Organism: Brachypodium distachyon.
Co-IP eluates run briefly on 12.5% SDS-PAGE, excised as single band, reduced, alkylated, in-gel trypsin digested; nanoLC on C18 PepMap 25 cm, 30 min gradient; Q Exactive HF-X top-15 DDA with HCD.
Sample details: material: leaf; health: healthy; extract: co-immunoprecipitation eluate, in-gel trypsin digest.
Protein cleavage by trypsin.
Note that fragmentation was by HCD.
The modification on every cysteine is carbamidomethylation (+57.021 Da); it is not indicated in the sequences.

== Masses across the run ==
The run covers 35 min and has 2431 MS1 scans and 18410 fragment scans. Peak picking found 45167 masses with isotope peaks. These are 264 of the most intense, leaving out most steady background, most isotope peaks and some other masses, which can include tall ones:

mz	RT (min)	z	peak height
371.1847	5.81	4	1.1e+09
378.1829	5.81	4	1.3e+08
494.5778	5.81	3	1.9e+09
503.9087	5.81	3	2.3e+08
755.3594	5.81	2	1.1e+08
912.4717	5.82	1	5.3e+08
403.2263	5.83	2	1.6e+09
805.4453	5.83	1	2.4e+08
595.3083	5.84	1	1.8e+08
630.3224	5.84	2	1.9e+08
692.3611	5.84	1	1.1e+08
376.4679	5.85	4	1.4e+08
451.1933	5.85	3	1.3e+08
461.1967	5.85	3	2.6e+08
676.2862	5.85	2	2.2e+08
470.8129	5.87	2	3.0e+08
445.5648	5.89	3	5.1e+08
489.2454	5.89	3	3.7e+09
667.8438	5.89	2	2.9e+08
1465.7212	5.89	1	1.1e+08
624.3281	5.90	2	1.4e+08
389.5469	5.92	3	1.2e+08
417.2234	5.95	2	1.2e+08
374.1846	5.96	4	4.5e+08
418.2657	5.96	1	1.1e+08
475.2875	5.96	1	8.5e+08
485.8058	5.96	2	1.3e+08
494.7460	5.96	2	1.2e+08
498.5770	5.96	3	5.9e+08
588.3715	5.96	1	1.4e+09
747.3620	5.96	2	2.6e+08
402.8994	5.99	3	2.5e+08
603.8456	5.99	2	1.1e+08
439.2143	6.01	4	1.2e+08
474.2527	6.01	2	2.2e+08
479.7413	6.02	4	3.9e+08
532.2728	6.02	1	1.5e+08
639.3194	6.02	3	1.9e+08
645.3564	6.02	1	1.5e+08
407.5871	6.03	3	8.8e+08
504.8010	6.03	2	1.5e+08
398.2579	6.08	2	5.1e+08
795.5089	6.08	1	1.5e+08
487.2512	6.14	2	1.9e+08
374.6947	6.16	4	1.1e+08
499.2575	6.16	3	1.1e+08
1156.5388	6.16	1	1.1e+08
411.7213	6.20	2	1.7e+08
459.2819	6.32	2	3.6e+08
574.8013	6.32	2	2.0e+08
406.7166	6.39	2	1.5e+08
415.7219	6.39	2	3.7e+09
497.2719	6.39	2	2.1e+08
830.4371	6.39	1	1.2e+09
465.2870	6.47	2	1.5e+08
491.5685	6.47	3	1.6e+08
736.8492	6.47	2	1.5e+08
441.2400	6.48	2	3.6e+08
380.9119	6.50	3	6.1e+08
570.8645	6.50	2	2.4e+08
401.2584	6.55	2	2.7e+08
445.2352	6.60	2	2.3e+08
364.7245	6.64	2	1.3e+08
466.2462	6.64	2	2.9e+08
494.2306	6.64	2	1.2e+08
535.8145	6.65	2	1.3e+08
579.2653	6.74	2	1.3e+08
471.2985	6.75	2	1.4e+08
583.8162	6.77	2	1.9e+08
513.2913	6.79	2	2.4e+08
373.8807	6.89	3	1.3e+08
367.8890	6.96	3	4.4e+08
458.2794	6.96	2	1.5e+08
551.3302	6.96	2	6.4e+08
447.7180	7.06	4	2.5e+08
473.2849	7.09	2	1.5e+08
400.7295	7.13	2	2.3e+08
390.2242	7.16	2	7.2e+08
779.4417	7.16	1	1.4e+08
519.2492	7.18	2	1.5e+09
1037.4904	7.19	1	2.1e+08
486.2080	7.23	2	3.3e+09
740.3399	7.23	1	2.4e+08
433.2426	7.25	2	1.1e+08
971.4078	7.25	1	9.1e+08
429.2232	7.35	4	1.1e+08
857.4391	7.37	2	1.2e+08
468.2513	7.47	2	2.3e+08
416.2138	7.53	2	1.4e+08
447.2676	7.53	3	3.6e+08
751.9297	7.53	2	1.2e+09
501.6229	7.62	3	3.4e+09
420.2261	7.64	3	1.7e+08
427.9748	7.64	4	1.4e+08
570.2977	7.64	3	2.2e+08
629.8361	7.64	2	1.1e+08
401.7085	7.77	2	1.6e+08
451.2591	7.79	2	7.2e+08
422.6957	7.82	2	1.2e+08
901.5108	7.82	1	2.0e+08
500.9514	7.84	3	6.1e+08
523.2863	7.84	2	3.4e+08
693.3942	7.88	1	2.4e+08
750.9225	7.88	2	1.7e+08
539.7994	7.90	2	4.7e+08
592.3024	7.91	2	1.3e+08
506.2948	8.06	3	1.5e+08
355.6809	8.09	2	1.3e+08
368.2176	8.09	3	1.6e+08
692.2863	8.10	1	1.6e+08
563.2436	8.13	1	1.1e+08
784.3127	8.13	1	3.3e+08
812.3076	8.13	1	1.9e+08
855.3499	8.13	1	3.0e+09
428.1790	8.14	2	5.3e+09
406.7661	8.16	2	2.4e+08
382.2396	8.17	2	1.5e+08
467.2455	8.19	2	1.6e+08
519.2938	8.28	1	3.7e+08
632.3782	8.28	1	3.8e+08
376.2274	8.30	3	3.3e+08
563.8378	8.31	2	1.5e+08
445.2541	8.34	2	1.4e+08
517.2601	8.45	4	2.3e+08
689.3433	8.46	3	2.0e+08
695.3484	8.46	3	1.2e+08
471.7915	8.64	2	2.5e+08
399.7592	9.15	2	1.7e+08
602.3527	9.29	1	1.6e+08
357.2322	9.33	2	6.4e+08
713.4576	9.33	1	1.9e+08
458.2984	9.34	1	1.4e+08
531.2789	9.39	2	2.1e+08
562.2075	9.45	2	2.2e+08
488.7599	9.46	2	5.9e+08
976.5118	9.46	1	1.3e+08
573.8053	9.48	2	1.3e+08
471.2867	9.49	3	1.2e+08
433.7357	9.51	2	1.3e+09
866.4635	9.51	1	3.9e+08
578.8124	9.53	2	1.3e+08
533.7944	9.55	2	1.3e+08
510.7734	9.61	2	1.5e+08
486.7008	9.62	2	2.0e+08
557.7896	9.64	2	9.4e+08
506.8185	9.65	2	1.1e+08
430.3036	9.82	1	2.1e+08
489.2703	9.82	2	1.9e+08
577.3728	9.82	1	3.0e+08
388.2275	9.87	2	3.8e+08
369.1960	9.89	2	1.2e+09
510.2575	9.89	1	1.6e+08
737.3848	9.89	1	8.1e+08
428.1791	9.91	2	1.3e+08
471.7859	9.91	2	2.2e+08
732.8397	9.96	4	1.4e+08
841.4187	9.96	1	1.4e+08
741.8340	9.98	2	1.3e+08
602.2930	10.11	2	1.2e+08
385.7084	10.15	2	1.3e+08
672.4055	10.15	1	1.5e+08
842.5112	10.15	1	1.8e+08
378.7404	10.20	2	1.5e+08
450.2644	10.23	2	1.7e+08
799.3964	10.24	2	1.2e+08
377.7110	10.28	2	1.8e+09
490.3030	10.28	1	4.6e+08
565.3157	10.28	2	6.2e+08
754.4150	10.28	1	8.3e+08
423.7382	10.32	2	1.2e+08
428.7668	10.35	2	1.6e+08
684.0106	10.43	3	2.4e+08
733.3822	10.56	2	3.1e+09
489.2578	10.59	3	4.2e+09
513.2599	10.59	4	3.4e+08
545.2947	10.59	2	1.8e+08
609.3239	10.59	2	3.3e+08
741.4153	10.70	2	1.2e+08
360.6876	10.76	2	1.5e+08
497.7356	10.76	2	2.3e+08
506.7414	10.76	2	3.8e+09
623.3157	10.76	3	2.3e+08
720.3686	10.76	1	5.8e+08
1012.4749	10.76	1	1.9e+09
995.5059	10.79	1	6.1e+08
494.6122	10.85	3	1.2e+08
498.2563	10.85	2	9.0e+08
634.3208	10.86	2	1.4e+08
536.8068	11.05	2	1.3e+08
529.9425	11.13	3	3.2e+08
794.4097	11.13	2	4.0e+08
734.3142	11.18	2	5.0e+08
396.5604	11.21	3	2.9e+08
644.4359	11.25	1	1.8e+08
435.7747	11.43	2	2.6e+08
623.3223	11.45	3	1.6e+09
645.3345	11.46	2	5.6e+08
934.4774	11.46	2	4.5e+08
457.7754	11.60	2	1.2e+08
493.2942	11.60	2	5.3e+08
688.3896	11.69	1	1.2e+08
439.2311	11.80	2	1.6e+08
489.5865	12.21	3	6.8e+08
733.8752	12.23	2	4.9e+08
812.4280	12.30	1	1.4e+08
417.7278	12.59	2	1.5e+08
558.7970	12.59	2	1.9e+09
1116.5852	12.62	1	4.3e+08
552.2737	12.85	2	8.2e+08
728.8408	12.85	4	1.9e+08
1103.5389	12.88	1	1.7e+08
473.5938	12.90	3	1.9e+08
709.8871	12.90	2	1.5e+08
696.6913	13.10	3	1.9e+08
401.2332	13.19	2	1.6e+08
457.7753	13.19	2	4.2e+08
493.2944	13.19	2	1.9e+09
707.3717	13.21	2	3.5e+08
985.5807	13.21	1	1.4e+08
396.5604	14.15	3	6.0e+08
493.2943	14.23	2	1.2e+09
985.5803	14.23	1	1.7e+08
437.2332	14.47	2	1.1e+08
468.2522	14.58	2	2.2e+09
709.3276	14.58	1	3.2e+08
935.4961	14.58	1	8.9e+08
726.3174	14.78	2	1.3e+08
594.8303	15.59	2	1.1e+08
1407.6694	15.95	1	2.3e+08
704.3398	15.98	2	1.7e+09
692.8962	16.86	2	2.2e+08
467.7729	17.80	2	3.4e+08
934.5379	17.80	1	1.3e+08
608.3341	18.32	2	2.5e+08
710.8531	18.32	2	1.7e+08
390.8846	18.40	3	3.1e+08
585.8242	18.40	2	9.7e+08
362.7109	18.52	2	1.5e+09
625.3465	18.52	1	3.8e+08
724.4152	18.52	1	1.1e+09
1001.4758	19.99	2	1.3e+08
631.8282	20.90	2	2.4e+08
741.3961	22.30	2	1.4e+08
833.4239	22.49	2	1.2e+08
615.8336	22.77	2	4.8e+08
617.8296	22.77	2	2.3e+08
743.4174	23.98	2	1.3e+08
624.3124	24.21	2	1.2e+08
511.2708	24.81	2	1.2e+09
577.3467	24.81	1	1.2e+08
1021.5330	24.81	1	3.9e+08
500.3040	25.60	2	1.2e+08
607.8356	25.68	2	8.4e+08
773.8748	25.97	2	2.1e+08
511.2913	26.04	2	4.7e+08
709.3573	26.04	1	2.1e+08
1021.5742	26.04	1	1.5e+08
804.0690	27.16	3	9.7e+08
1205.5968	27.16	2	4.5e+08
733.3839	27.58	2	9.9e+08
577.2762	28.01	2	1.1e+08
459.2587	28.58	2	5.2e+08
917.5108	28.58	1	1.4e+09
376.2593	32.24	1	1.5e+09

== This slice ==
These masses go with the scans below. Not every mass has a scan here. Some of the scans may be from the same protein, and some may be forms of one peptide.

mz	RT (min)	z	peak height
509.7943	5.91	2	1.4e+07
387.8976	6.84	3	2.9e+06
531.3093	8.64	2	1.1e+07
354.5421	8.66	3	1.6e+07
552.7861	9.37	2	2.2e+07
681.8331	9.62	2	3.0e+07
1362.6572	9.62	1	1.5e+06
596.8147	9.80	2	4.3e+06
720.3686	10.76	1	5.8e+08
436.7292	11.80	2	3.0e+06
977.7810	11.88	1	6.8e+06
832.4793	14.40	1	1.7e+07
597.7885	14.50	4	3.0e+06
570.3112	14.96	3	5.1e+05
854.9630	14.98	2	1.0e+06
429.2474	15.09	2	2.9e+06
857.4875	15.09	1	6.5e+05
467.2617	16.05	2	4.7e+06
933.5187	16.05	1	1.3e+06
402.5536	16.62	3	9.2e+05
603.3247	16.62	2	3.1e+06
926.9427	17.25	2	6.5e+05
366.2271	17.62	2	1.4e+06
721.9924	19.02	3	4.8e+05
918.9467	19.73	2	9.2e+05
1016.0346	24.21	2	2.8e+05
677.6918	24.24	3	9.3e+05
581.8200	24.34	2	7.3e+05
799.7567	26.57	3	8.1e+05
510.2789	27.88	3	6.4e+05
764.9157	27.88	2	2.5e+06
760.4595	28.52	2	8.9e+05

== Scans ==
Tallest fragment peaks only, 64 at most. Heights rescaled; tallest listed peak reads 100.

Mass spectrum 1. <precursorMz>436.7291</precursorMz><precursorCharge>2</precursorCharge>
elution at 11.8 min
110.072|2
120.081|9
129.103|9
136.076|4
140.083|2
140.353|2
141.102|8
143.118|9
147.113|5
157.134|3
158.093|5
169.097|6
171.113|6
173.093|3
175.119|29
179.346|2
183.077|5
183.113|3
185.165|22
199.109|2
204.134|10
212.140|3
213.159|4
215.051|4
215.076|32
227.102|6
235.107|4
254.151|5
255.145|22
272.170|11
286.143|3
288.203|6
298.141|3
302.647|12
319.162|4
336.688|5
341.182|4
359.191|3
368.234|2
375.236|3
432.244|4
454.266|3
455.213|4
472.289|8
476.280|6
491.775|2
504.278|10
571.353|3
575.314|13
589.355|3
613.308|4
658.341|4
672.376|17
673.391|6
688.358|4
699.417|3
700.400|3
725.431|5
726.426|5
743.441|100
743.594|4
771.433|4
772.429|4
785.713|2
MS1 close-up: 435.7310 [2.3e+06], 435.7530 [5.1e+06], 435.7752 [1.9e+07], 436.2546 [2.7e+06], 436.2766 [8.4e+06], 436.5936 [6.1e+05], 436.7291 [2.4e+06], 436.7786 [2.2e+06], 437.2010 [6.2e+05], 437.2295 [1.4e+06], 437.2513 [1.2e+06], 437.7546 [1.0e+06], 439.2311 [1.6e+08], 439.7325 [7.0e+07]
Putative peptide: (ac)-SAPAELSR
P(correct): 0.98
Could also be: none
Interpreted peaks: y1-17 at 158.093, a2 at 173.093, y1 at 175.119, b2-18 at 183.077, b3 at 298.141, y6^2 at 336.688, y3 at 375.236, y4 at 504.278, y5 at 575.314, y6 at 672.376

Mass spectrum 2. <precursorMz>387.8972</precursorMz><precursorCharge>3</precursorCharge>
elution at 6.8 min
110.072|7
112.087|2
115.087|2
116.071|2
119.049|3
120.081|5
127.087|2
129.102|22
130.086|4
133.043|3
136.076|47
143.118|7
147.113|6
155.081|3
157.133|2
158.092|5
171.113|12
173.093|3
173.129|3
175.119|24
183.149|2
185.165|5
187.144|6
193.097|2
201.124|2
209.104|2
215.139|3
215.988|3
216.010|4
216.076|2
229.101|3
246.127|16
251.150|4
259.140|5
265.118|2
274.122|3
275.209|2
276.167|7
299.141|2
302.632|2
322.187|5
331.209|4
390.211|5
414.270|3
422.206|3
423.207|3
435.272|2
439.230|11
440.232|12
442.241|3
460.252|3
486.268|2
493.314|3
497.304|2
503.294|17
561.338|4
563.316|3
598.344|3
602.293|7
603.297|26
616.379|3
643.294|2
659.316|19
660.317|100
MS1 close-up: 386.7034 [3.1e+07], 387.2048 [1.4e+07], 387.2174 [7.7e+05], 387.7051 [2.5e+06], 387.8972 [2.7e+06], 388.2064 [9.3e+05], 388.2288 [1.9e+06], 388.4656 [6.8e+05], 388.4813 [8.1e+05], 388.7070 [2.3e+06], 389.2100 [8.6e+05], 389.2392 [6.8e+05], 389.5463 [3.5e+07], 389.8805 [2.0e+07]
Putative peptide: IHAIYAAFKK
P(correct): 0.75
Could also be: none
Interpreted peaks: imm(H) at 110.072, imm(F) at 120.081, y1-18 at 129.102, y1-17 at 130.086, imm(Y) at 136.076, y1 at 147.113, b2 at 251.150, y2 at 275.209, b3 at 322.187, b4 at 435.272, y4 at 493.314

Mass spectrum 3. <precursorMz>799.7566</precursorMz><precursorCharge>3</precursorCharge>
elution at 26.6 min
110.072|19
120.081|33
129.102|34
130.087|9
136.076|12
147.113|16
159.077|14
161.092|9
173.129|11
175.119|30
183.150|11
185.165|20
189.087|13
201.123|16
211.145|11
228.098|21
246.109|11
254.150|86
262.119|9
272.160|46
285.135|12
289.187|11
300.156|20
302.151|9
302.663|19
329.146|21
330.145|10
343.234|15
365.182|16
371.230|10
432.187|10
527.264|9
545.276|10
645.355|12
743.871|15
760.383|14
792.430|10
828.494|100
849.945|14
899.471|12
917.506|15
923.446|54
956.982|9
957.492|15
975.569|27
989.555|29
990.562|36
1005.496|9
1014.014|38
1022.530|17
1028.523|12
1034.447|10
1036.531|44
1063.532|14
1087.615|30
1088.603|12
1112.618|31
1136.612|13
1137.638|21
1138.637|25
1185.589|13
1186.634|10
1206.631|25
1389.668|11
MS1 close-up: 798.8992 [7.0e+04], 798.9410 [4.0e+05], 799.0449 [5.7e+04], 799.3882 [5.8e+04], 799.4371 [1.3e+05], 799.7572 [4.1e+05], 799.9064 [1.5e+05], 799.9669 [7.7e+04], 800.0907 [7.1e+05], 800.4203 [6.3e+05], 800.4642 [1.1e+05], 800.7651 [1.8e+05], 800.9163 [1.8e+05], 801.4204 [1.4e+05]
Putative peptide: ASLVNDVDDVEKHFPGTLTAIR
P(correct): 0.99
Could also be: none
Interpreted peaks: imm(H) at 110.072, imm(F) at 120.081, b2 at 159.077, y1 at 175.119, b3-18 at 254.150, b3 at 272.160, internal FPG at 302.151, internal VND at 329.146, a4 at 343.234, b4 at 371.230, y14^2 at 792.430, y8 at 828.494, y15^2 at 849.945, y16^2 at 899.471, y17^2 at 956.982, y17^2 isotope at 957.492, y9 at 975.569, y18-17^2 at 1005.496, y18^2 at 1014.014, y19^2 at 1063.532, y10 at 1112.618

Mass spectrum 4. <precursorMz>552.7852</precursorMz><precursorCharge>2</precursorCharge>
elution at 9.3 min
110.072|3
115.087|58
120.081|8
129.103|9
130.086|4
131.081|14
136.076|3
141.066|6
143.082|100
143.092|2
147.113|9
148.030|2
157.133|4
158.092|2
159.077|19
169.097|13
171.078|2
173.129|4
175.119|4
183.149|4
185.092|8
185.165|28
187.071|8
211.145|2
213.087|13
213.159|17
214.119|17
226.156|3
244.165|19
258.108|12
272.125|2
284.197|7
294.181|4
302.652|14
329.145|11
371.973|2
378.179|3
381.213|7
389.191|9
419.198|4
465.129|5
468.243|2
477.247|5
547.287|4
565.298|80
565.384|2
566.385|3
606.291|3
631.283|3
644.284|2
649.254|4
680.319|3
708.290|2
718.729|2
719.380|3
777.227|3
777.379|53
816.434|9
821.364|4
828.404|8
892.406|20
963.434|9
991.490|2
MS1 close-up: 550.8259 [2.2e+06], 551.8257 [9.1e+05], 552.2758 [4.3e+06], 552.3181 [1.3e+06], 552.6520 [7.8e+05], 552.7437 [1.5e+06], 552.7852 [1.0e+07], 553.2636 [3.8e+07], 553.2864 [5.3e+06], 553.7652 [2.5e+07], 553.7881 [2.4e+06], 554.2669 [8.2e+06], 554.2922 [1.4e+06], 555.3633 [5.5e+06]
Putative peptide: IVAISM(ox)DDPK
P(correct): 0.99
Could also be: none
Interpreted peaks: y1-18 at 129.103, y1-17 at 130.086, y1 at 147.113, a2 at 185.165, b2 at 213.159, y2-18 at 226.156, y2 at 244.165, b3 at 284.197, y6-64 at 644.284, y6 at 708.290, y7 at 821.364, y8-64 at 828.404, y8 at 892.406

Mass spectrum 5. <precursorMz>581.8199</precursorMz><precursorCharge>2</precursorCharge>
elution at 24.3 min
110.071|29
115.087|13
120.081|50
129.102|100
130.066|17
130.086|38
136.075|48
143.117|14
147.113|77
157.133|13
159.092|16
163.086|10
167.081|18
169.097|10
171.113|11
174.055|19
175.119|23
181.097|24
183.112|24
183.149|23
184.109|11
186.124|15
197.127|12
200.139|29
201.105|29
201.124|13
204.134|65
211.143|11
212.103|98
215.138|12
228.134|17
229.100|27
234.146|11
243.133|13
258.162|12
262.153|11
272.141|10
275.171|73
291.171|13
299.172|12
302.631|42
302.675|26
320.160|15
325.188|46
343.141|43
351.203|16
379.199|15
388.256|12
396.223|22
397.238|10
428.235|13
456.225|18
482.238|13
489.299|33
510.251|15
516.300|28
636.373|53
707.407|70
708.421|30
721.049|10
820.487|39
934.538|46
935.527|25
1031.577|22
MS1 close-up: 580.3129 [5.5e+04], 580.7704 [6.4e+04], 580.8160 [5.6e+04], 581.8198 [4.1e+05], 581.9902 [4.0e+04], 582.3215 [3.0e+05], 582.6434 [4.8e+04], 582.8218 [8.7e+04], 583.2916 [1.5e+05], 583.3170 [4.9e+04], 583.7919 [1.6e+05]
Putative peptide: MPNLAFTIAGK
P(correct): 0.99
Could also be: none
Interpreted peaks: imm(F) at 120.081, y1-18 at 129.102, y1-17 at 130.086, y1 at 147.113, internal PN-28 at 184.109, y2-18 at 186.124, internal TI-18 at 197.127, internal NL-28 at 200.139, a2 at 201.105, y2 at 204.134, internal PN at 212.103, internal TI at 215.138, internal NL at 228.134, b2 at 229.100, y3 at 275.171, internal NLA at 299.172, internal AFT at 320.160, internal PNL at 325.188, b3 at 343.141, y4 at 388.256, internal PNLA at 396.223, a4 at 428.235, b4 at 456.225, y5 at 489.299, y10^2 at 516.300, y6 at 636.373, y7 at 707.407, y8 at 820.487, y9 at 934.538, y10 at 1031.577

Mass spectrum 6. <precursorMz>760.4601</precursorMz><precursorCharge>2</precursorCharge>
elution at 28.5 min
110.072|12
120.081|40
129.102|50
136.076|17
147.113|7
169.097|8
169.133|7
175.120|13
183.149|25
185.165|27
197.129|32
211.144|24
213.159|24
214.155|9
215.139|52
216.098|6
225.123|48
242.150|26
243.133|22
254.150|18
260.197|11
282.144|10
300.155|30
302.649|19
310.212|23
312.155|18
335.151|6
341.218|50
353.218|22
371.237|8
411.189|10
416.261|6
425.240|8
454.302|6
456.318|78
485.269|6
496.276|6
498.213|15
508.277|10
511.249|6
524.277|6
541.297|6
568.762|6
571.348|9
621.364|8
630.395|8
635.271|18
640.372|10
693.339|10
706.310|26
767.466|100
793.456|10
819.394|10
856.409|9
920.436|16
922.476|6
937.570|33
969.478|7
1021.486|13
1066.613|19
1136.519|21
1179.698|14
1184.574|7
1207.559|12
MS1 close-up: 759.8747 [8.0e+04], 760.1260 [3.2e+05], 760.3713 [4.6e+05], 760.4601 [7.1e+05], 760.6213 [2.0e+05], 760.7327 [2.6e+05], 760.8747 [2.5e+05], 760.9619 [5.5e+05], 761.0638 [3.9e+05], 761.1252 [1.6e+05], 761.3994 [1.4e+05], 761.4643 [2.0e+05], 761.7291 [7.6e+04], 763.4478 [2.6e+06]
Putative peptide: VLQLEGIPVDPVLK
P(correct): 0.99
Could also be: none
Interpreted peaks: y1-18 at 129.102, y1 at 147.113, a2 at 185.165, b2 at 213.159, y2 at 260.197, internal IPV at 310.212, internal PVD at 312.155, b3 at 341.218, internal IPVD at 425.240, b4 at 454.302, y4 at 456.318, internal PVDPV at 508.277, y5 at 571.348, internal PVDPVL at 621.364, b6 at 640.372, y7 at 767.466, y9 at 937.570, y10 at 1066.613, y11 at 1179.698
Probably mixed in: ELGVPIVMHDYLTGGFTANTTLAHYCR/4 at m/z 759.88, with y1 at 175.120, b2 at 243.133, b3 at 300.155, y2 at 335.151, b5 at 496.276, y3 at 498.213, y4 at 635.271, y5 at 706.310, y6 at 819.394, y7 at 920.436, y8 at 1021.486

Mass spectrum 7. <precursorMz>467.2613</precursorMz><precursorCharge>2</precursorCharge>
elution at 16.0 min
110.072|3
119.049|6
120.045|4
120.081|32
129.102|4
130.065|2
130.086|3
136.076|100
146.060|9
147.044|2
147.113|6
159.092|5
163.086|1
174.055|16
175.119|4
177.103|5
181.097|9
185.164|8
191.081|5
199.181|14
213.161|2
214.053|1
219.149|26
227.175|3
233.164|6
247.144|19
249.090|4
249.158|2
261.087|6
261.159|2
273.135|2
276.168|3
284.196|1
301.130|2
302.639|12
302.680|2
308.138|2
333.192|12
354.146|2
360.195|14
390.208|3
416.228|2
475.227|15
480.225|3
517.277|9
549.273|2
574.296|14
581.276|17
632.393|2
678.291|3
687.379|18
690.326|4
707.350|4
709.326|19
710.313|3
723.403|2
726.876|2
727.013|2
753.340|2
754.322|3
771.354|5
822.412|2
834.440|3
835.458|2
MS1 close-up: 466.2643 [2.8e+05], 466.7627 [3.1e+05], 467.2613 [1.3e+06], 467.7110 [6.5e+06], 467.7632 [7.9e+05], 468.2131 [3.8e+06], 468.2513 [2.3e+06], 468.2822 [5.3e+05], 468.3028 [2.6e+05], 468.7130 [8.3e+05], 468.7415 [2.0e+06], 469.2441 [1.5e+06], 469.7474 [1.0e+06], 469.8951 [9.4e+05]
Putative peptide: VFLVDGAGR
P(correct): 0.99
Could also be: none
Interpreted peaks: imm(F) at 120.081, y1 at 175.119, a2 at 219.149, b2 at 247.144, y4 at 360.195, y5 at 475.227, y6 at 574.296, y7 at 687.379, y8 at 834.440
Probably mixed in: IIGFDNTR/2 at m/z 468.25, with b2 at 227.175, y2 at 276.168, b3 at 284.196, y3 at 390.208, y6 at 709.326, y7 at 822.412

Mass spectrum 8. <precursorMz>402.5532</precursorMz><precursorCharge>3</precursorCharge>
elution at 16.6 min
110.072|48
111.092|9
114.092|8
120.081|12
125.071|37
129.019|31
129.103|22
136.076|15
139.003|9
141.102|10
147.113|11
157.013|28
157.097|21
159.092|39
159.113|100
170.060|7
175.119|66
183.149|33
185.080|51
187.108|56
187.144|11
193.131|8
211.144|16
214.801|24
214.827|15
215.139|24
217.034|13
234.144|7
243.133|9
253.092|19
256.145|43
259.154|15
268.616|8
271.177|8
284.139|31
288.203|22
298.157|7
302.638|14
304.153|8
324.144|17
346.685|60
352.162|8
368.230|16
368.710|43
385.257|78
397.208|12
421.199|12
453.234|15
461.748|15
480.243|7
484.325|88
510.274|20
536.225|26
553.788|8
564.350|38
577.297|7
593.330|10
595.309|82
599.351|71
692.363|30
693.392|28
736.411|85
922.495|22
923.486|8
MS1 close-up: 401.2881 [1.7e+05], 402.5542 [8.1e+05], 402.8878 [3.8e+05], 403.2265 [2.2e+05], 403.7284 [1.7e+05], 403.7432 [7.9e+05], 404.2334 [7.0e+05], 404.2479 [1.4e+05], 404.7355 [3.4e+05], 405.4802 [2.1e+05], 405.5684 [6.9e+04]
Putative peptide: VSPWHDVPLR
P(correct): 0.99
Could also be: none
Interpreted peaks: imm(H) at 110.072, imm(W) at 159.092, a2 at 159.113, y1 at 175.119, internal PL-28 at 183.149, b2 at 187.108, y3^2 at 193.131, internal PL at 211.144, internal HD at 253.092, internal PW-28 at 256.145, y2-17 at 271.177, internal PW at 284.139, y2 at 288.203, b5^2 at 304.153, internal WH at 324.144, internal HDV at 352.162, y3-17 at 368.230, y6^2 at 368.710, y3 at 385.257, internal PWH at 421.199, y7-17^2 at 453.234, y7^2 at 461.748, y4 at 484.325, y8^2 at 510.274, internal PWHD at 536.225, y9^2 at 553.788, y5 at 599.351, y6 at 736.411, y7 at 922.495

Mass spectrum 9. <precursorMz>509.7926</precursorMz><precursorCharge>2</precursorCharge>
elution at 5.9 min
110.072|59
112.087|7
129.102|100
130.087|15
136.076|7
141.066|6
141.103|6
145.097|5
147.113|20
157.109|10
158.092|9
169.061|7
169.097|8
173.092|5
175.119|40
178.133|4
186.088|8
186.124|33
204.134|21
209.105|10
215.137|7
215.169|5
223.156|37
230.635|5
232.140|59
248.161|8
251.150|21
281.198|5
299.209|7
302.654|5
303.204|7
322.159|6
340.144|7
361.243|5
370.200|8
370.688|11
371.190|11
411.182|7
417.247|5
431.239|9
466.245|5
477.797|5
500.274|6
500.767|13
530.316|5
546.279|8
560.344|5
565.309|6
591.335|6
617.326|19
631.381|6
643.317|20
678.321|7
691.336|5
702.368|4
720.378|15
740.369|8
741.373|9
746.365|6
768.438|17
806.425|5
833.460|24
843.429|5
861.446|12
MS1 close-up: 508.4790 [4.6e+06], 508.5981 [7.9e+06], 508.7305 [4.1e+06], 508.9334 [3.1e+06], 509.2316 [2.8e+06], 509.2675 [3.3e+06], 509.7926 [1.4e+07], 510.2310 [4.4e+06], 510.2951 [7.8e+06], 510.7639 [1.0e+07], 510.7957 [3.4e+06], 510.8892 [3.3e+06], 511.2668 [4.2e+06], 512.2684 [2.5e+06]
Putative peptide: GKIETELTK
P(correct): 0.99
Could also be: none
Interpreted peaks: y1-18 at 129.102, y1-17 at 130.087, y1 at 147.113, b2-17 at 169.097, b2 at 186.124, y2 at 248.161, b3-18 at 281.198, b3 at 299.209, y3 at 361.243, y5 at 591.335, y6-18 at 702.368, y6 at 720.378, y7 at 833.460

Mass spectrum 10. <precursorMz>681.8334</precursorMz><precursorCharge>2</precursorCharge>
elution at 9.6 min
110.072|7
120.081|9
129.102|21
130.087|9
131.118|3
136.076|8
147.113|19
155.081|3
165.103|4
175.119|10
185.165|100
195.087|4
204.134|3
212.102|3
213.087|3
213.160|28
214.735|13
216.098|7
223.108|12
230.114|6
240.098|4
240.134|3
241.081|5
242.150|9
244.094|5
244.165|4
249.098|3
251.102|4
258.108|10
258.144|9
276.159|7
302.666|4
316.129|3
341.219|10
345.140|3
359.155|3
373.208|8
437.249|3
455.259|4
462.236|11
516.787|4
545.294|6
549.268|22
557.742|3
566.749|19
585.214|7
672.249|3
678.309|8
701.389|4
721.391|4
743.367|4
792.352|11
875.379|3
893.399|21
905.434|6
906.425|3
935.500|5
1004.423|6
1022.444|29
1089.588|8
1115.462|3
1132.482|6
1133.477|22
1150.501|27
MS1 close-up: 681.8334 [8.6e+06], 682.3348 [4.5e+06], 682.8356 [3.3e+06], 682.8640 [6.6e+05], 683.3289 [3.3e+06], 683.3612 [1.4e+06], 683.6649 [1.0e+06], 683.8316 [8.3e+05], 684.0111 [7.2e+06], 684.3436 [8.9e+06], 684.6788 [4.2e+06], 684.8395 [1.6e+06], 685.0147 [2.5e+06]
Putative peptide: VIQETNESWEK
P(correct): 0.99
Could also be: none
Interpreted peaks: y1-18 at 129.102, y1-17 at 130.087, y1 at 147.113, a2 at 185.165, b2 at 213.160, internal TN at 216.098, internal QE-28 at 230.114, internal QE-18 at 240.098, internal IQ at 242.150, internal NE at 244.094, internal QE at 258.108, y2-18 at 258.144, y2 at 276.159, internal WE at 316.129, b3 at 341.219, internal ETN at 345.140, internal QET at 359.155, y3 at 462.236, y4 at 549.268, y9-18^2 at 566.749, y5 at 678.309, y6 at 792.352, y7 at 893.399, y8 at 1022.444, y9-18 at 1132.482, y9-17 at 1133.477, y9 at 1150.501

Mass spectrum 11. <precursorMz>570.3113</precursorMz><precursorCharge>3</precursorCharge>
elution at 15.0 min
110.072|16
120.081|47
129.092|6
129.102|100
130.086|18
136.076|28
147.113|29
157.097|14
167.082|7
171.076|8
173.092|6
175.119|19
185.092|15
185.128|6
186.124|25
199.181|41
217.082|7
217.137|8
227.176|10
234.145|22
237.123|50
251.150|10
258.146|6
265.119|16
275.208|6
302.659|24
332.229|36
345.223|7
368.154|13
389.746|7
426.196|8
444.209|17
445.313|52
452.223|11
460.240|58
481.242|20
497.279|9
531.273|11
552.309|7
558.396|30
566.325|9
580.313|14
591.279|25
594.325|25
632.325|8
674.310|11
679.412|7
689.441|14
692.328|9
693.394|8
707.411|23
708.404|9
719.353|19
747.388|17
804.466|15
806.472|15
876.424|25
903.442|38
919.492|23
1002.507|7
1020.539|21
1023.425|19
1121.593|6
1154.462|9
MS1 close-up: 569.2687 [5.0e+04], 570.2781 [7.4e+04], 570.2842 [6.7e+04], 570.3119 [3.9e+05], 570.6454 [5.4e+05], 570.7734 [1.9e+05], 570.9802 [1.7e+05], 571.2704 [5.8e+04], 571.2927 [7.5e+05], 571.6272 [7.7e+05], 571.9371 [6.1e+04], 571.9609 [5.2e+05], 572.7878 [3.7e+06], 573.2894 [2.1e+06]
Putative peptide: LLETHLVPSSTAPESK
P(correct): 0.99
Could also be: none
Interpreted peaks: imm(H) at 110.072, y1-18 at 129.102, y1-17 at 130.086, y1 at 147.113, y3-18^2 at 173.092, a2 at 199.181, b2 at 227.176, y2 at 234.145, internal ETH at 368.154, y9^2 at 452.223, y4 at 460.240, internal LETH at 481.242, y5 at 531.273, b5 at 594.325, y6 at 632.325, a6 at 679.412, b6 at 707.411, y7 at 719.353, b7 at 806.472, y9 at 903.442, y10 at 1002.507
Probably mixed in: KEADFTTDDMILGKK/3 at m/z 571.29, with b2 at 258.146, y2 at 275.208, y3 at 332.229, b4 at 444.209, y4 at 445.313, y5 at 558.396, b5 at 591.279, y6 at 689.441, b6 at 692.328, y7 at 804.466, y8 at 919.492, y9 at 1020.539, b9 at 1023.425, y10 at 1121.593, b10 at 1154.462

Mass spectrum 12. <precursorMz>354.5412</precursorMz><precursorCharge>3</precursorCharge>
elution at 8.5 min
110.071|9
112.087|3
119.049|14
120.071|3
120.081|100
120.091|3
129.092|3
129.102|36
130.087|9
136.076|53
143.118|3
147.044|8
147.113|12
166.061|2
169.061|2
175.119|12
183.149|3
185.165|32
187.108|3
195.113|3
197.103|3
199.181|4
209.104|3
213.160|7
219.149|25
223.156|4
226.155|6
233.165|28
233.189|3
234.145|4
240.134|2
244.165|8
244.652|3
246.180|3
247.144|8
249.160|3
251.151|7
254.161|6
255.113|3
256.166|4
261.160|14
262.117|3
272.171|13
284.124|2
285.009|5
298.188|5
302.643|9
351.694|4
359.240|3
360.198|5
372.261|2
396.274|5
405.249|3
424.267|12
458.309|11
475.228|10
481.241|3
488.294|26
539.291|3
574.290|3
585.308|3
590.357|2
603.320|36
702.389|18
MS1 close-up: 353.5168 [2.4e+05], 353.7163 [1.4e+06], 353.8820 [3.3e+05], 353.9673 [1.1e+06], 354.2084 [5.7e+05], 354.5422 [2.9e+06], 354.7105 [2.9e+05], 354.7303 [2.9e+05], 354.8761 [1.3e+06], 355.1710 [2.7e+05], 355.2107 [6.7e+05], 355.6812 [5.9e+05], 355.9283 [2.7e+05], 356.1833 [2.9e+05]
Compared with scan 7, the neutral mass is about 128.09 Da heavier. Recurring here: scan 7's b2. Shifted by that mass: scan 7's y4 to 488.294 (y5 here), y5 to 603.320 (y6 here).
Putative peptide: VFLVDGAGRK
P(correct): 0.99
Could also be: none
Interpreted peaks: imm(R-17) at 112.087, imm(F) at 120.081, y1-18 at 129.102, y1-17 at 130.087, y1 at 147.113, a2 at 219.149, y5^2 at 244.652, b2 at 247.144, y7^2 at 351.694, y5 at 488.294, y6-18 at 585.308, y6 at 603.320, b7 at 702.389

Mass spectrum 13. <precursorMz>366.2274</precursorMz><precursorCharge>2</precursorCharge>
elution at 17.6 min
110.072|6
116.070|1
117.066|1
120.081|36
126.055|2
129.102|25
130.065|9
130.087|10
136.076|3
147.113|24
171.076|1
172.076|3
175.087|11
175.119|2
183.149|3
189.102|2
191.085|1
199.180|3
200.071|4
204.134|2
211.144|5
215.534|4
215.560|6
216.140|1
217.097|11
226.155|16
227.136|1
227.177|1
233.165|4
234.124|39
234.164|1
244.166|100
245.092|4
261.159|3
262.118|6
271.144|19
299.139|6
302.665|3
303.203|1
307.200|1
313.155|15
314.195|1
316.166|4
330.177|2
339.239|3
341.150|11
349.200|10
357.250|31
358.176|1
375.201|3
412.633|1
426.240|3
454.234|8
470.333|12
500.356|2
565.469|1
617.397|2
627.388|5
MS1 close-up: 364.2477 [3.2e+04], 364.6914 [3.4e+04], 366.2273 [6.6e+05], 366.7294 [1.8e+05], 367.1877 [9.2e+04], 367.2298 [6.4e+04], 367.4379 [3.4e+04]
Putative peptide: FGGLIPK
P(correct): 0.40
Could also be: none
Interpreted peaks: imm(F) at 120.081, y1-18 at 129.102, y1-17 at 130.087, y1 at 147.113, internal IP-28 at 183.149, internal LI-28 at 199.180, internal IP at 211.144, y2-18 at 226.155, y2-17 at 227.136, internal LI at 227.177, a3 at 234.124, y2 at 244.166, b3 at 262.118, y3-18 at 339.239, y3 at 357.250, b4 at 375.201, y4 at 470.333

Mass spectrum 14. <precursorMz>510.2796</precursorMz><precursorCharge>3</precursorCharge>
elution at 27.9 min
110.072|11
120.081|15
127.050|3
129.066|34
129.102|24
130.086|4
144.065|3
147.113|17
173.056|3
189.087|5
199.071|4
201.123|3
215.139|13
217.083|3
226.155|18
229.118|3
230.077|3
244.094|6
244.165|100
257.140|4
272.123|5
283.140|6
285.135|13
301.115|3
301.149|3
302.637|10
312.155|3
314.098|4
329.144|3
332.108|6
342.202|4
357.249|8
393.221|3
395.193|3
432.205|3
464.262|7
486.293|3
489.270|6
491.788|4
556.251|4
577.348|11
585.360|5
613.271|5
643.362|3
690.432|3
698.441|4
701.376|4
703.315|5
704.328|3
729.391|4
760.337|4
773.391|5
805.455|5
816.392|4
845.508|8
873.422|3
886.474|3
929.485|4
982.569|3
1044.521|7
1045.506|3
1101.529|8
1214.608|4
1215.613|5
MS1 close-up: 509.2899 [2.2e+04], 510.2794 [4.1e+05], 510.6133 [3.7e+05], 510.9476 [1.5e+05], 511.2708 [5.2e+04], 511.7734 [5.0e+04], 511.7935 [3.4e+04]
Putative peptide: AGDGVFHFIVEIPK
P(correct): 0.99
Could also be: none
Interpreted peaks: imm(H) at 110.072, imm(F) at 120.081, b2 at 129.066, y1-18 at 129.102, y1-17 at 130.086, y1 at 147.113, internal GD at 173.056, internal VE-28 at 201.123, y2-18 at 226.155, internal VE at 229.118, internal GDG at 230.077, b3 at 244.094, y2 at 244.165, internal FH-28 at 257.140, internal DGV at 272.123, internal FH at 285.135, b4 at 301.115, internal GDGV at 329.144, internal IVE at 342.202, y3 at 357.249, internal FHF at 432.205, y4 at 486.293, internal FIVE at 489.270, y8^2 at 491.788, y5 at 585.360, y11^2 at 643.362, y6 at 698.441, y13^2 at 729.391, y7 at 845.508, y8 at 982.569
Probably mixed in: DTDILAAFR/2 at m/z 511.27, with b2 at 217.083, b3 at 332.108, y3 at 393.221, y4 at 464.262, y5 at 577.348, y6 at 690.432, y7 at 805.455

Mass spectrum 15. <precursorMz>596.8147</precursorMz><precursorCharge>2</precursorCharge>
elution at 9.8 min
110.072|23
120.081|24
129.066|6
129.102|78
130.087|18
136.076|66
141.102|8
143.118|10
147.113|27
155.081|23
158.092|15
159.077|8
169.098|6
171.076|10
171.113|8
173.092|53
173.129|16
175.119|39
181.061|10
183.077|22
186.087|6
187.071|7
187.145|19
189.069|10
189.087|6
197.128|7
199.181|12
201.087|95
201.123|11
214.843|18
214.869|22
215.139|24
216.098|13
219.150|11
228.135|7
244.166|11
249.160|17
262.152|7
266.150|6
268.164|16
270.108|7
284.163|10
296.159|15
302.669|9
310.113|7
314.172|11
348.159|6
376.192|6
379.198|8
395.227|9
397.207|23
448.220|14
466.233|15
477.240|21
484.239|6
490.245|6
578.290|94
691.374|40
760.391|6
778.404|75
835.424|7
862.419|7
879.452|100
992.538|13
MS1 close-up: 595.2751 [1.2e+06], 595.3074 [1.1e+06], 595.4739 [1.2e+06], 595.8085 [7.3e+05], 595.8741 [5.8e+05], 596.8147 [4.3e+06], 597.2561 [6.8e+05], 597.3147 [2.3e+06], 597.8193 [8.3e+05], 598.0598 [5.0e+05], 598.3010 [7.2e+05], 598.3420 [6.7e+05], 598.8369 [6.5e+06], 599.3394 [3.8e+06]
Putative peptide: EAITSITTNSR
P(correct): 0.99
Could also be: none
Interpreted peaks: y1-17 at 158.092, internal TS-18 at 171.076, a2 at 173.092, internal SI-28 at 173.129, y1 at 175.119, b2-18 at 183.077, internal IT-28 at 187.145, internal TS at 189.087, internal IT-18 at 197.128, b2 at 201.087, internal SI at 201.123, internal IT at 215.139, internal TN at 216.098, y2 at 262.152, b3-18 at 296.159, b3 at 314.172, y3 at 376.192, b4-18 at 397.207, y4 at 477.240, b5-18 at 484.239, y5 at 578.290, y6 at 691.374, y7-18 at 760.391, y7 at 778.404, y8-17 at 862.419, y8 at 879.452, y9 at 992.538

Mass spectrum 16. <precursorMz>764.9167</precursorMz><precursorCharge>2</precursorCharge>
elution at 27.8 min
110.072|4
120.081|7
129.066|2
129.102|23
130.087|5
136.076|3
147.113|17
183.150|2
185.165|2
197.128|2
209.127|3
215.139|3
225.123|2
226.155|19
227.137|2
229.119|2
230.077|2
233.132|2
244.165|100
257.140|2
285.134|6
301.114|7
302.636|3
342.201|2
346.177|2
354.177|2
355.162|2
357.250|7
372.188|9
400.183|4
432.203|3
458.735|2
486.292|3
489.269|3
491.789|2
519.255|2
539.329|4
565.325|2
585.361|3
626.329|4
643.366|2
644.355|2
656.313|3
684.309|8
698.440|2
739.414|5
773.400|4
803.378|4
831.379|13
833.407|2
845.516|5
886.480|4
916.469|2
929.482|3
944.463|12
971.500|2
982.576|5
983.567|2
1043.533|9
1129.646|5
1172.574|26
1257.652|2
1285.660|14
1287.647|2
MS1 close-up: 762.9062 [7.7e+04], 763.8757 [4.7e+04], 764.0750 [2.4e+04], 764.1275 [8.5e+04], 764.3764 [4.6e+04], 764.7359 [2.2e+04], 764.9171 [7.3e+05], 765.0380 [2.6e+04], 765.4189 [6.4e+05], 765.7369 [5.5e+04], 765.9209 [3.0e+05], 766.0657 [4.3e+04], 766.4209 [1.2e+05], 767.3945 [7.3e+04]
Same neutral mass as scan 14, in a different charge state and at about the same time. Shared peaks include scan 14's y3, y4, y5, y6, y7, y8, y8^2 and y11^2.
Putative peptide: AGDGVFHFIVEIPK
P(correct): 0.99
Could also be: none
Interpreted peaks: imm(H) at 110.072, imm(F) at 120.081, b2 at 129.066, y1-18 at 129.102, y1-17 at 130.087, y1 at 147.113, y2-18 at 226.155, y2-17 at 227.137, internal VE at 229.119, internal GDG at 230.077, y2 at 244.165, internal FH-28 at 257.140, internal FH at 285.134, b4 at 301.114, internal IVE at 342.201, y3 at 357.250, a5 at 372.188, b5 at 400.183, internal FHF at 432.203, y4 at 486.292, internal FIVE at 489.269, y8^2 at 491.789, y9^2 at 565.325, y5 at 585.361, y11^2 at 643.366, a7 at 656.313, b7 at 684.309, y6 at 698.440, a8 at 803.378, b8 at 831.379, y7 at 845.516, a9 at 916.469, b9 at 944.463, y8 at 982.576, b10 at 1043.533, y9 at 1129.646, b11 at 1172.574, b12 at 1285.660

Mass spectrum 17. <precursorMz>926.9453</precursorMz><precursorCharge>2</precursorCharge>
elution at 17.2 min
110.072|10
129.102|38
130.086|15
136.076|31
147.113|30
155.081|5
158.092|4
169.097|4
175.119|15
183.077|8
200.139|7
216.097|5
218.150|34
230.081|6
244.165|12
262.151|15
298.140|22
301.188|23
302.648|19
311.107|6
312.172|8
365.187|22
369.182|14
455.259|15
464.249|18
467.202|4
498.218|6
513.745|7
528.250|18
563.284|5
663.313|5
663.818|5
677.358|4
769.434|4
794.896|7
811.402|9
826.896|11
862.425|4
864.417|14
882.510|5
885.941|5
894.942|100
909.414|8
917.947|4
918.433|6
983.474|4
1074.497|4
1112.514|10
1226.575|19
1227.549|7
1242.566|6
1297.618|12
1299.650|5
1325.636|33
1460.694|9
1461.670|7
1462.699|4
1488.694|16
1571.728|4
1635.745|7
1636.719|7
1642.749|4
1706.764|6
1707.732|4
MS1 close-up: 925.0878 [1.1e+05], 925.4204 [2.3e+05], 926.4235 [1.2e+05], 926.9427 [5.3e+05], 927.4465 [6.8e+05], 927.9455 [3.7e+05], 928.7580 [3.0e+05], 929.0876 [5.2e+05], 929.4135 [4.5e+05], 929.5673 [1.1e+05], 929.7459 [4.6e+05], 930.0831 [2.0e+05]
Putative peptide: (ac)-SAPAELSREENVYM(ox)AK
P(correct): 0.99
Could also be: none
Interpreted peaks: y1-18 at 129.102, y1-17 at 130.086, imm(Y) at 136.076, y1 at 147.113, internal AP at 169.097, b2-18 at 183.077, y2-18 at 200.139, y2 at 218.150, b3 at 298.140, y3-64 at 301.188, internal YM(ox) at 311.107, y3 at 365.187, b4 at 369.182, y4-64 at 464.249, b5 at 498.218, y4 at 528.250, b12^2 at 663.313, b12^2 isotope at 663.818, y6-64 at 677.358, y14^2 at 826.896, y15^2 at 862.425, p-64^2 at 894.942, p-18^2 at 917.947, p-17^2 at 918.433, b9 at 983.474, b10 at 1112.514, b11 at 1226.575, y10 at 1242.566, b12 at 1325.636, a13 at 1460.694, b13 at 1488.694, b14-64 at 1571.728, b14 at 1635.745, b15 at 1706.764

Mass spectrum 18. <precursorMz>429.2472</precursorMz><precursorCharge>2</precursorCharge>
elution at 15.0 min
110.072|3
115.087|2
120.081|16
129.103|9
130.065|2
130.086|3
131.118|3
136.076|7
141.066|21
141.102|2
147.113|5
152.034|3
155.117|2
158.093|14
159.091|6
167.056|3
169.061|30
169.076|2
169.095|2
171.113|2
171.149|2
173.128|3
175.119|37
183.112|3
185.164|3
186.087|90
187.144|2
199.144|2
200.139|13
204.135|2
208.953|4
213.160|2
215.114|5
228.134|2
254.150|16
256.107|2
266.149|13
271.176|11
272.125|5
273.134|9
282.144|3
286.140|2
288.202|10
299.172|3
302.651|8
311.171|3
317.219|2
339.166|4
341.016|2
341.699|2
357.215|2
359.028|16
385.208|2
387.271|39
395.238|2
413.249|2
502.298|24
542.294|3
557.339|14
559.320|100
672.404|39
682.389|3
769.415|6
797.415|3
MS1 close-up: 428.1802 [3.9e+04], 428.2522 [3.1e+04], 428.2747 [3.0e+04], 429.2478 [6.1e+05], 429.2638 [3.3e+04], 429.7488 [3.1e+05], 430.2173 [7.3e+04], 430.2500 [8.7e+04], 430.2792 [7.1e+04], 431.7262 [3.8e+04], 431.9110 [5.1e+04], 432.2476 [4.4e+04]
Putative peptide: ANIGDVLR
P(correct): 0.99
Could also be: none
Interpreted peaks: a2 at 158.093, b2-17 at 169.061, internal IG at 171.113, y1 at 175.119, internal VL-28 at 185.164, b2 at 186.087, internal NI-28 at 200.139, internal VL at 213.160, internal NI at 228.134, a3 at 271.176, internal GDV at 272.125, b3-17 at 282.144, internal IGD at 286.140, y2 at 288.202, b3 at 299.172, b4-17 at 339.166, internal IGDV at 385.208, y3 at 387.271, y4 at 502.298, y5-17 at 542.294, y5 at 559.320, y6 at 672.404, y7-17 at 769.415

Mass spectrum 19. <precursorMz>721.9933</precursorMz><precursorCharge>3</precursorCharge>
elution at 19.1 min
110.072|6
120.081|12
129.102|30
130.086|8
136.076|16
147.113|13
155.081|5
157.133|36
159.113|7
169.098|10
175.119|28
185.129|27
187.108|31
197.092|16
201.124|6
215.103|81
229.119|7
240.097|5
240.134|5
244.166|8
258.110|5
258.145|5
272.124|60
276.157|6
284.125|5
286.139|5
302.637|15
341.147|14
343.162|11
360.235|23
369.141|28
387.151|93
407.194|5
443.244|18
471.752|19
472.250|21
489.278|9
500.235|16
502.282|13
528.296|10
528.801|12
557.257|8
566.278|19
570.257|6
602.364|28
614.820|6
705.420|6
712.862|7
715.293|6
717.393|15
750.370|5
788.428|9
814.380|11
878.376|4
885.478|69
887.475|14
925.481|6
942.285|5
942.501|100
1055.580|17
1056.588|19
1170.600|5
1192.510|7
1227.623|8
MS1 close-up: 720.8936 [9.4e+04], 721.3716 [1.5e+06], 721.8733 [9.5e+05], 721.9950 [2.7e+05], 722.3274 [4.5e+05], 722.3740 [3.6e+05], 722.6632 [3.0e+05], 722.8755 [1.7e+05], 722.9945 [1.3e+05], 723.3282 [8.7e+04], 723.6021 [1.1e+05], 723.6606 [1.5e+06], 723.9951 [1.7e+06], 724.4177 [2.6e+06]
Putative peptide: LAEQAERYEEMVEFM(diox)EK
P(correct): 0.20
Could also be: LAEQAERYEEM(diox)VEFMEK (0.10)
The site of the modification is ambiguous.
Interpreted peaks (best match): imm(F) at 120.081, y1-18 at 129.102, y1-17 at 130.086, imm(Y) at 136.076, y1 at 147.113, a2 at 157.133, b2 at 185.129, y2-18 at 258.145, y2 at 276.157, y5 at 715.293, y6 at 814.380

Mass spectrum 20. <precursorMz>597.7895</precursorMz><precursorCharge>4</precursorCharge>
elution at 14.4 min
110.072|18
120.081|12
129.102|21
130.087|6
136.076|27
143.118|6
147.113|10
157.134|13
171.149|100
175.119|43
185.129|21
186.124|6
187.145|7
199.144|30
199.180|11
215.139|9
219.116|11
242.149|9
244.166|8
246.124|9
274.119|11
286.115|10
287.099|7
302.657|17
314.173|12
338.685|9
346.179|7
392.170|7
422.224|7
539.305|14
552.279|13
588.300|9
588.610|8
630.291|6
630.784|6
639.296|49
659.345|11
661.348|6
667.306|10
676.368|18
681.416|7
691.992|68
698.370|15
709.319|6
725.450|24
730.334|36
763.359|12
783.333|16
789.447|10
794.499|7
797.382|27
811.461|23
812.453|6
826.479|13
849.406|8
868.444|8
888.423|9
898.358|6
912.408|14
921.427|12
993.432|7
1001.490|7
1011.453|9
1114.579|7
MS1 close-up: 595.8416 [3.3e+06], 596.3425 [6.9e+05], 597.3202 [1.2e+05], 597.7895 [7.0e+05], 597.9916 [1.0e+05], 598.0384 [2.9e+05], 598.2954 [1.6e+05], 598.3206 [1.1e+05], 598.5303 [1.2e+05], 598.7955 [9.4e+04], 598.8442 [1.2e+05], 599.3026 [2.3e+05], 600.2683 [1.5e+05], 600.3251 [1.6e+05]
Putative peptide: no confident match

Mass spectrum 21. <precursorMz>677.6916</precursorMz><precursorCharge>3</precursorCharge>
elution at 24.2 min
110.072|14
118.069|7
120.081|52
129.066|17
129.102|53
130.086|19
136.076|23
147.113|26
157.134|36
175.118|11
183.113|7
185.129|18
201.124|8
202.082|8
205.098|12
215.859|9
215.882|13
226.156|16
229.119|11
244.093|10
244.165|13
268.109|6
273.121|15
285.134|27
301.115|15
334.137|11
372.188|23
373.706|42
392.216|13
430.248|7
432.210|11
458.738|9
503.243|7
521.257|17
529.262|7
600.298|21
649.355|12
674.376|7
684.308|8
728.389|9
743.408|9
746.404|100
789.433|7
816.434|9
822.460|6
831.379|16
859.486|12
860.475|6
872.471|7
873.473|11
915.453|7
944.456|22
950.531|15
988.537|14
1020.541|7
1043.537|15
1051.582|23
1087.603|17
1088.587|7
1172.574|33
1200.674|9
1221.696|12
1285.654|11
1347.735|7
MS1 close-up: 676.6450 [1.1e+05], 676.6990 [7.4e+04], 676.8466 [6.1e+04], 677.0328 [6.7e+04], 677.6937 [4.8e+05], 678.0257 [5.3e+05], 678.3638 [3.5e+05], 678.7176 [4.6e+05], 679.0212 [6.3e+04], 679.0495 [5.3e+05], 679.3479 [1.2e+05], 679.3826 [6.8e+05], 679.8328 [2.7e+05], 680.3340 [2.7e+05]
Against scan 16, the neutral mass is about 502.23 Da heavier. Recurring here: scan 16's b4, b7, b8, b9, b10, b11, b12 and y1. Shifted by that mass: scan 16's y2 to 746.404 (y7 here), y3 to 859.486 (y8 here), y4 to 988.537 (y9 here), y5 to 1087.603 (y10 here), y6 to 1200.674 (y11 here).
Putative peptide: AGDGVFHFIVEIPKESSAK
P(correct): 0.99
Could also be: none
Interpreted peaks: imm(H) at 110.072, imm(F) at 120.081, b2 at 129.066, y1-18 at 129.102, y1-17 at 130.086, y1 at 147.113, y2-17 at 201.124, internal PK at 226.156, internal VE at 229.119, b3 at 244.093, a4 at 273.121, internal FH at 285.134, b4 at 301.115, y7^2 at 373.706, y4 at 392.216, y8^2 at 430.248, internal KESS at 432.210, y5-18 at 503.243, y5 at 521.257, internal PKESS at 529.262, internal PKESSA at 600.298, y6 at 649.355, y12^2 at 674.376, b7 at 684.308, y7-18 at 728.389, y7 at 746.404, y14^2 at 816.434, b8 at 831.379, y8 at 859.486, b9 at 944.456, y9 at 988.537, b10 at 1043.537, y10 at 1087.603, b11 at 1172.574, y11 at 1200.674, b12 at 1285.654, y12 at 1347.735

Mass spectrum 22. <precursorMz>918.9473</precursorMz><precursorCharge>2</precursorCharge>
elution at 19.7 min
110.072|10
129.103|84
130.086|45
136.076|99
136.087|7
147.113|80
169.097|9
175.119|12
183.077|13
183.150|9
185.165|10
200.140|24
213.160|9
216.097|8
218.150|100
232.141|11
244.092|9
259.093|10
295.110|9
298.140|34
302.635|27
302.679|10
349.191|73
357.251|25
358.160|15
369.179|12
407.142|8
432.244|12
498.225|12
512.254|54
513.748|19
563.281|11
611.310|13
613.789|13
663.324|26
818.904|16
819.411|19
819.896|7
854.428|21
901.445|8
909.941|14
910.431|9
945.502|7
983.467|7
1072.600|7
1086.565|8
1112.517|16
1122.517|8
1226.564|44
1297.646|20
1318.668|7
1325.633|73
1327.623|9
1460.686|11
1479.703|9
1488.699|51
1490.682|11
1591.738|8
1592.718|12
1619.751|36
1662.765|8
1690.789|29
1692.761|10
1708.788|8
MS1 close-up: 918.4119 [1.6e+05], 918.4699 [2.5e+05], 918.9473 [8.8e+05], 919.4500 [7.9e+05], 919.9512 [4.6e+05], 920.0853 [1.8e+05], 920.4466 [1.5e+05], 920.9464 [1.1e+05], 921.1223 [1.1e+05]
Relative to scan 17, the neutral mass is about 16.00 Da lighter. Recurring here: scan 17's b9, b10, b11, b12, b12^2, b13, y1 and y2. Shifted by that mass, divided by the ion's charge: that scan's b14 to 1619.751, b15 to 1690.789, y3 to 349.191, y4 to 512.254, y14^2 to 818.904.
Putative peptide: (ac)-SAPAELSREENVYMAK
P(correct): 0.99
Could also be: none
Interpreted peaks: y1-18 at 129.103, y1-17 at 130.086, imm(Y) at 136.076, y1 at 147.113, internal AP at 169.097, b2-18 at 183.077, y2-18 at 200.140, internal EN-28 at 216.097, y2 at 218.150, internal EN at 244.092, internal EE at 259.093, internal YM at 295.110, b3 at 298.140, y3 at 349.191, b4 at 369.179, b5 at 498.225, y4 at 512.254, b6 at 611.310, b11^2 at 613.789, b12^2 at 663.324, y14^2 at 818.904, y14^2 isotope at 819.411, b8 at 854.428, p-18^2 at 909.941, p-17^2 at 910.431, b9 at 983.467, b10 at 1112.517, y9-17 at 1122.517, b11 at 1226.564, a12 at 1297.646, b12 at 1325.633, b13 at 1488.699, a14 at 1591.738, b14 at 1619.751, b15 at 1690.789

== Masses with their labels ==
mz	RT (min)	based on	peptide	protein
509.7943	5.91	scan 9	GKIETELTK	GF14g protein (I1IYI7)
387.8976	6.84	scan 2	IHAIYAAFKK (uncertain)	Carbamoyl phosphate synthase arginine-specific large chain, chloroplastic (I1HNQ9), if the peptide is right
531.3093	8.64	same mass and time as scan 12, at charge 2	VFLVDGAGRK	inorganic diphosphatase (I1IET3)
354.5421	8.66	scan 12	VFLVDGAGRK	inorganic diphosphatase (I1IET3)
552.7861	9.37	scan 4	IVAISM(ox)DDPK	inorganic diphosphatase (I1IET3)
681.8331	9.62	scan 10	VIQETNESWEK	inorganic diphosphatase (I1IET3)
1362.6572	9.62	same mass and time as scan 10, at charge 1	VIQETNESWEK	inorganic diphosphatase (I1IET3)
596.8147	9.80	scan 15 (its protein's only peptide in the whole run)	EAITSITTNSR	Ribosomal protein (I1HTL3) (rests on one peptide)
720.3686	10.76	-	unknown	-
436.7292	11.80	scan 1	(ac)-SAPAELSR	GF14g protein (I1IYI7)
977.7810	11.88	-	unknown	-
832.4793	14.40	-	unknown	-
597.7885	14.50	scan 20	unknown	-
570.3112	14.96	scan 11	LLETHLVPSSTAPESK	GF14g protein (I1IYI7)
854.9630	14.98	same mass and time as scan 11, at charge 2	LLETHLVPSSTAPESK	GF14g protein (I1IYI7)
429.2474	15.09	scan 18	ANIGDVLR	inorganic diphosphatase (I1IET3)
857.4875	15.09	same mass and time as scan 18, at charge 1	ANIGDVLR	inorganic diphosphatase (I1IET3)
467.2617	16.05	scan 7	VFLVDGAGR	inorganic diphosphatase (I1IET3)
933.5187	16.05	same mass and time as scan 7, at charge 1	VFLVDGAGR	inorganic diphosphatase (I1IET3)
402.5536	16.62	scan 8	VSPWHDVPLR	inorganic diphosphatase (I1IET3)
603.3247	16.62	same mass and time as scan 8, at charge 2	VSPWHDVPLR	inorganic diphosphatase (I1IET3)
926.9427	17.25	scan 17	(ac)-SAPAELSREENVYM(ox)AK	GF14g protein (I1IYI7)
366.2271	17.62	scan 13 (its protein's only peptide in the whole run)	FGGLIPK (only a guess)	Negatively light-regulated protein (I1HDU1), if the peptide is right (rests on one peptide)
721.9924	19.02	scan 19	LAEQAERYEEMVEFM(diox)EK (only a guess)	GF14g protein (I1IYI7), if the peptide is right
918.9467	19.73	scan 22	(ac)-SAPAELSREENVYMAK	GF14g protein (I1IYI7)
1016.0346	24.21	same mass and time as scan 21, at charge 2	AGDGVFHFIVEIPKESSAK	inorganic diphosphatase (I1IET3)
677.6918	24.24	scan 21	AGDGVFHFIVEIPKESSAK	inorganic diphosphatase (I1IET3)
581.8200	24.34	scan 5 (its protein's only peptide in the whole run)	MPNLAFTIAGK	Peptidase A1 domain-containing protein (I1HM56) (rests on one peptide)
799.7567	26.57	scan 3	ASLVNDVDDVEKHFPGTLTAIR	inorganic diphosphatase (I1IET3)
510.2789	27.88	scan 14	AGDGVFHFIVEIPK	inorganic diphosphatase (I1IET3)
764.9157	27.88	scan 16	AGDGVFHFIVEIPK	inorganic diphosphatase (I1IET3)
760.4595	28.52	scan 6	VLQLEGIPVDPVLK	Carbamoyl phosphate synthase arginine-specific large chain, chloroplastic (I1HNQ9)

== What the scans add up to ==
- Scans 1, 9, 11, 17 and 22: 4 peptides of GF14g protein (LOC100824144, I1IYI7). These scans cover residues 2-17, 94-102 and 110-125 of its 262 residues. Scan 19 may belong here too.
- Scans 3, 4, 7, 8, 10, 12, 14, 16, 18 and 21: 9 peptides of inorganic diphosphatase (LOC100829807, I1IET3). These scans cover residues 69-107, 176-183, 202-233 and 265-275 of its 289 residues.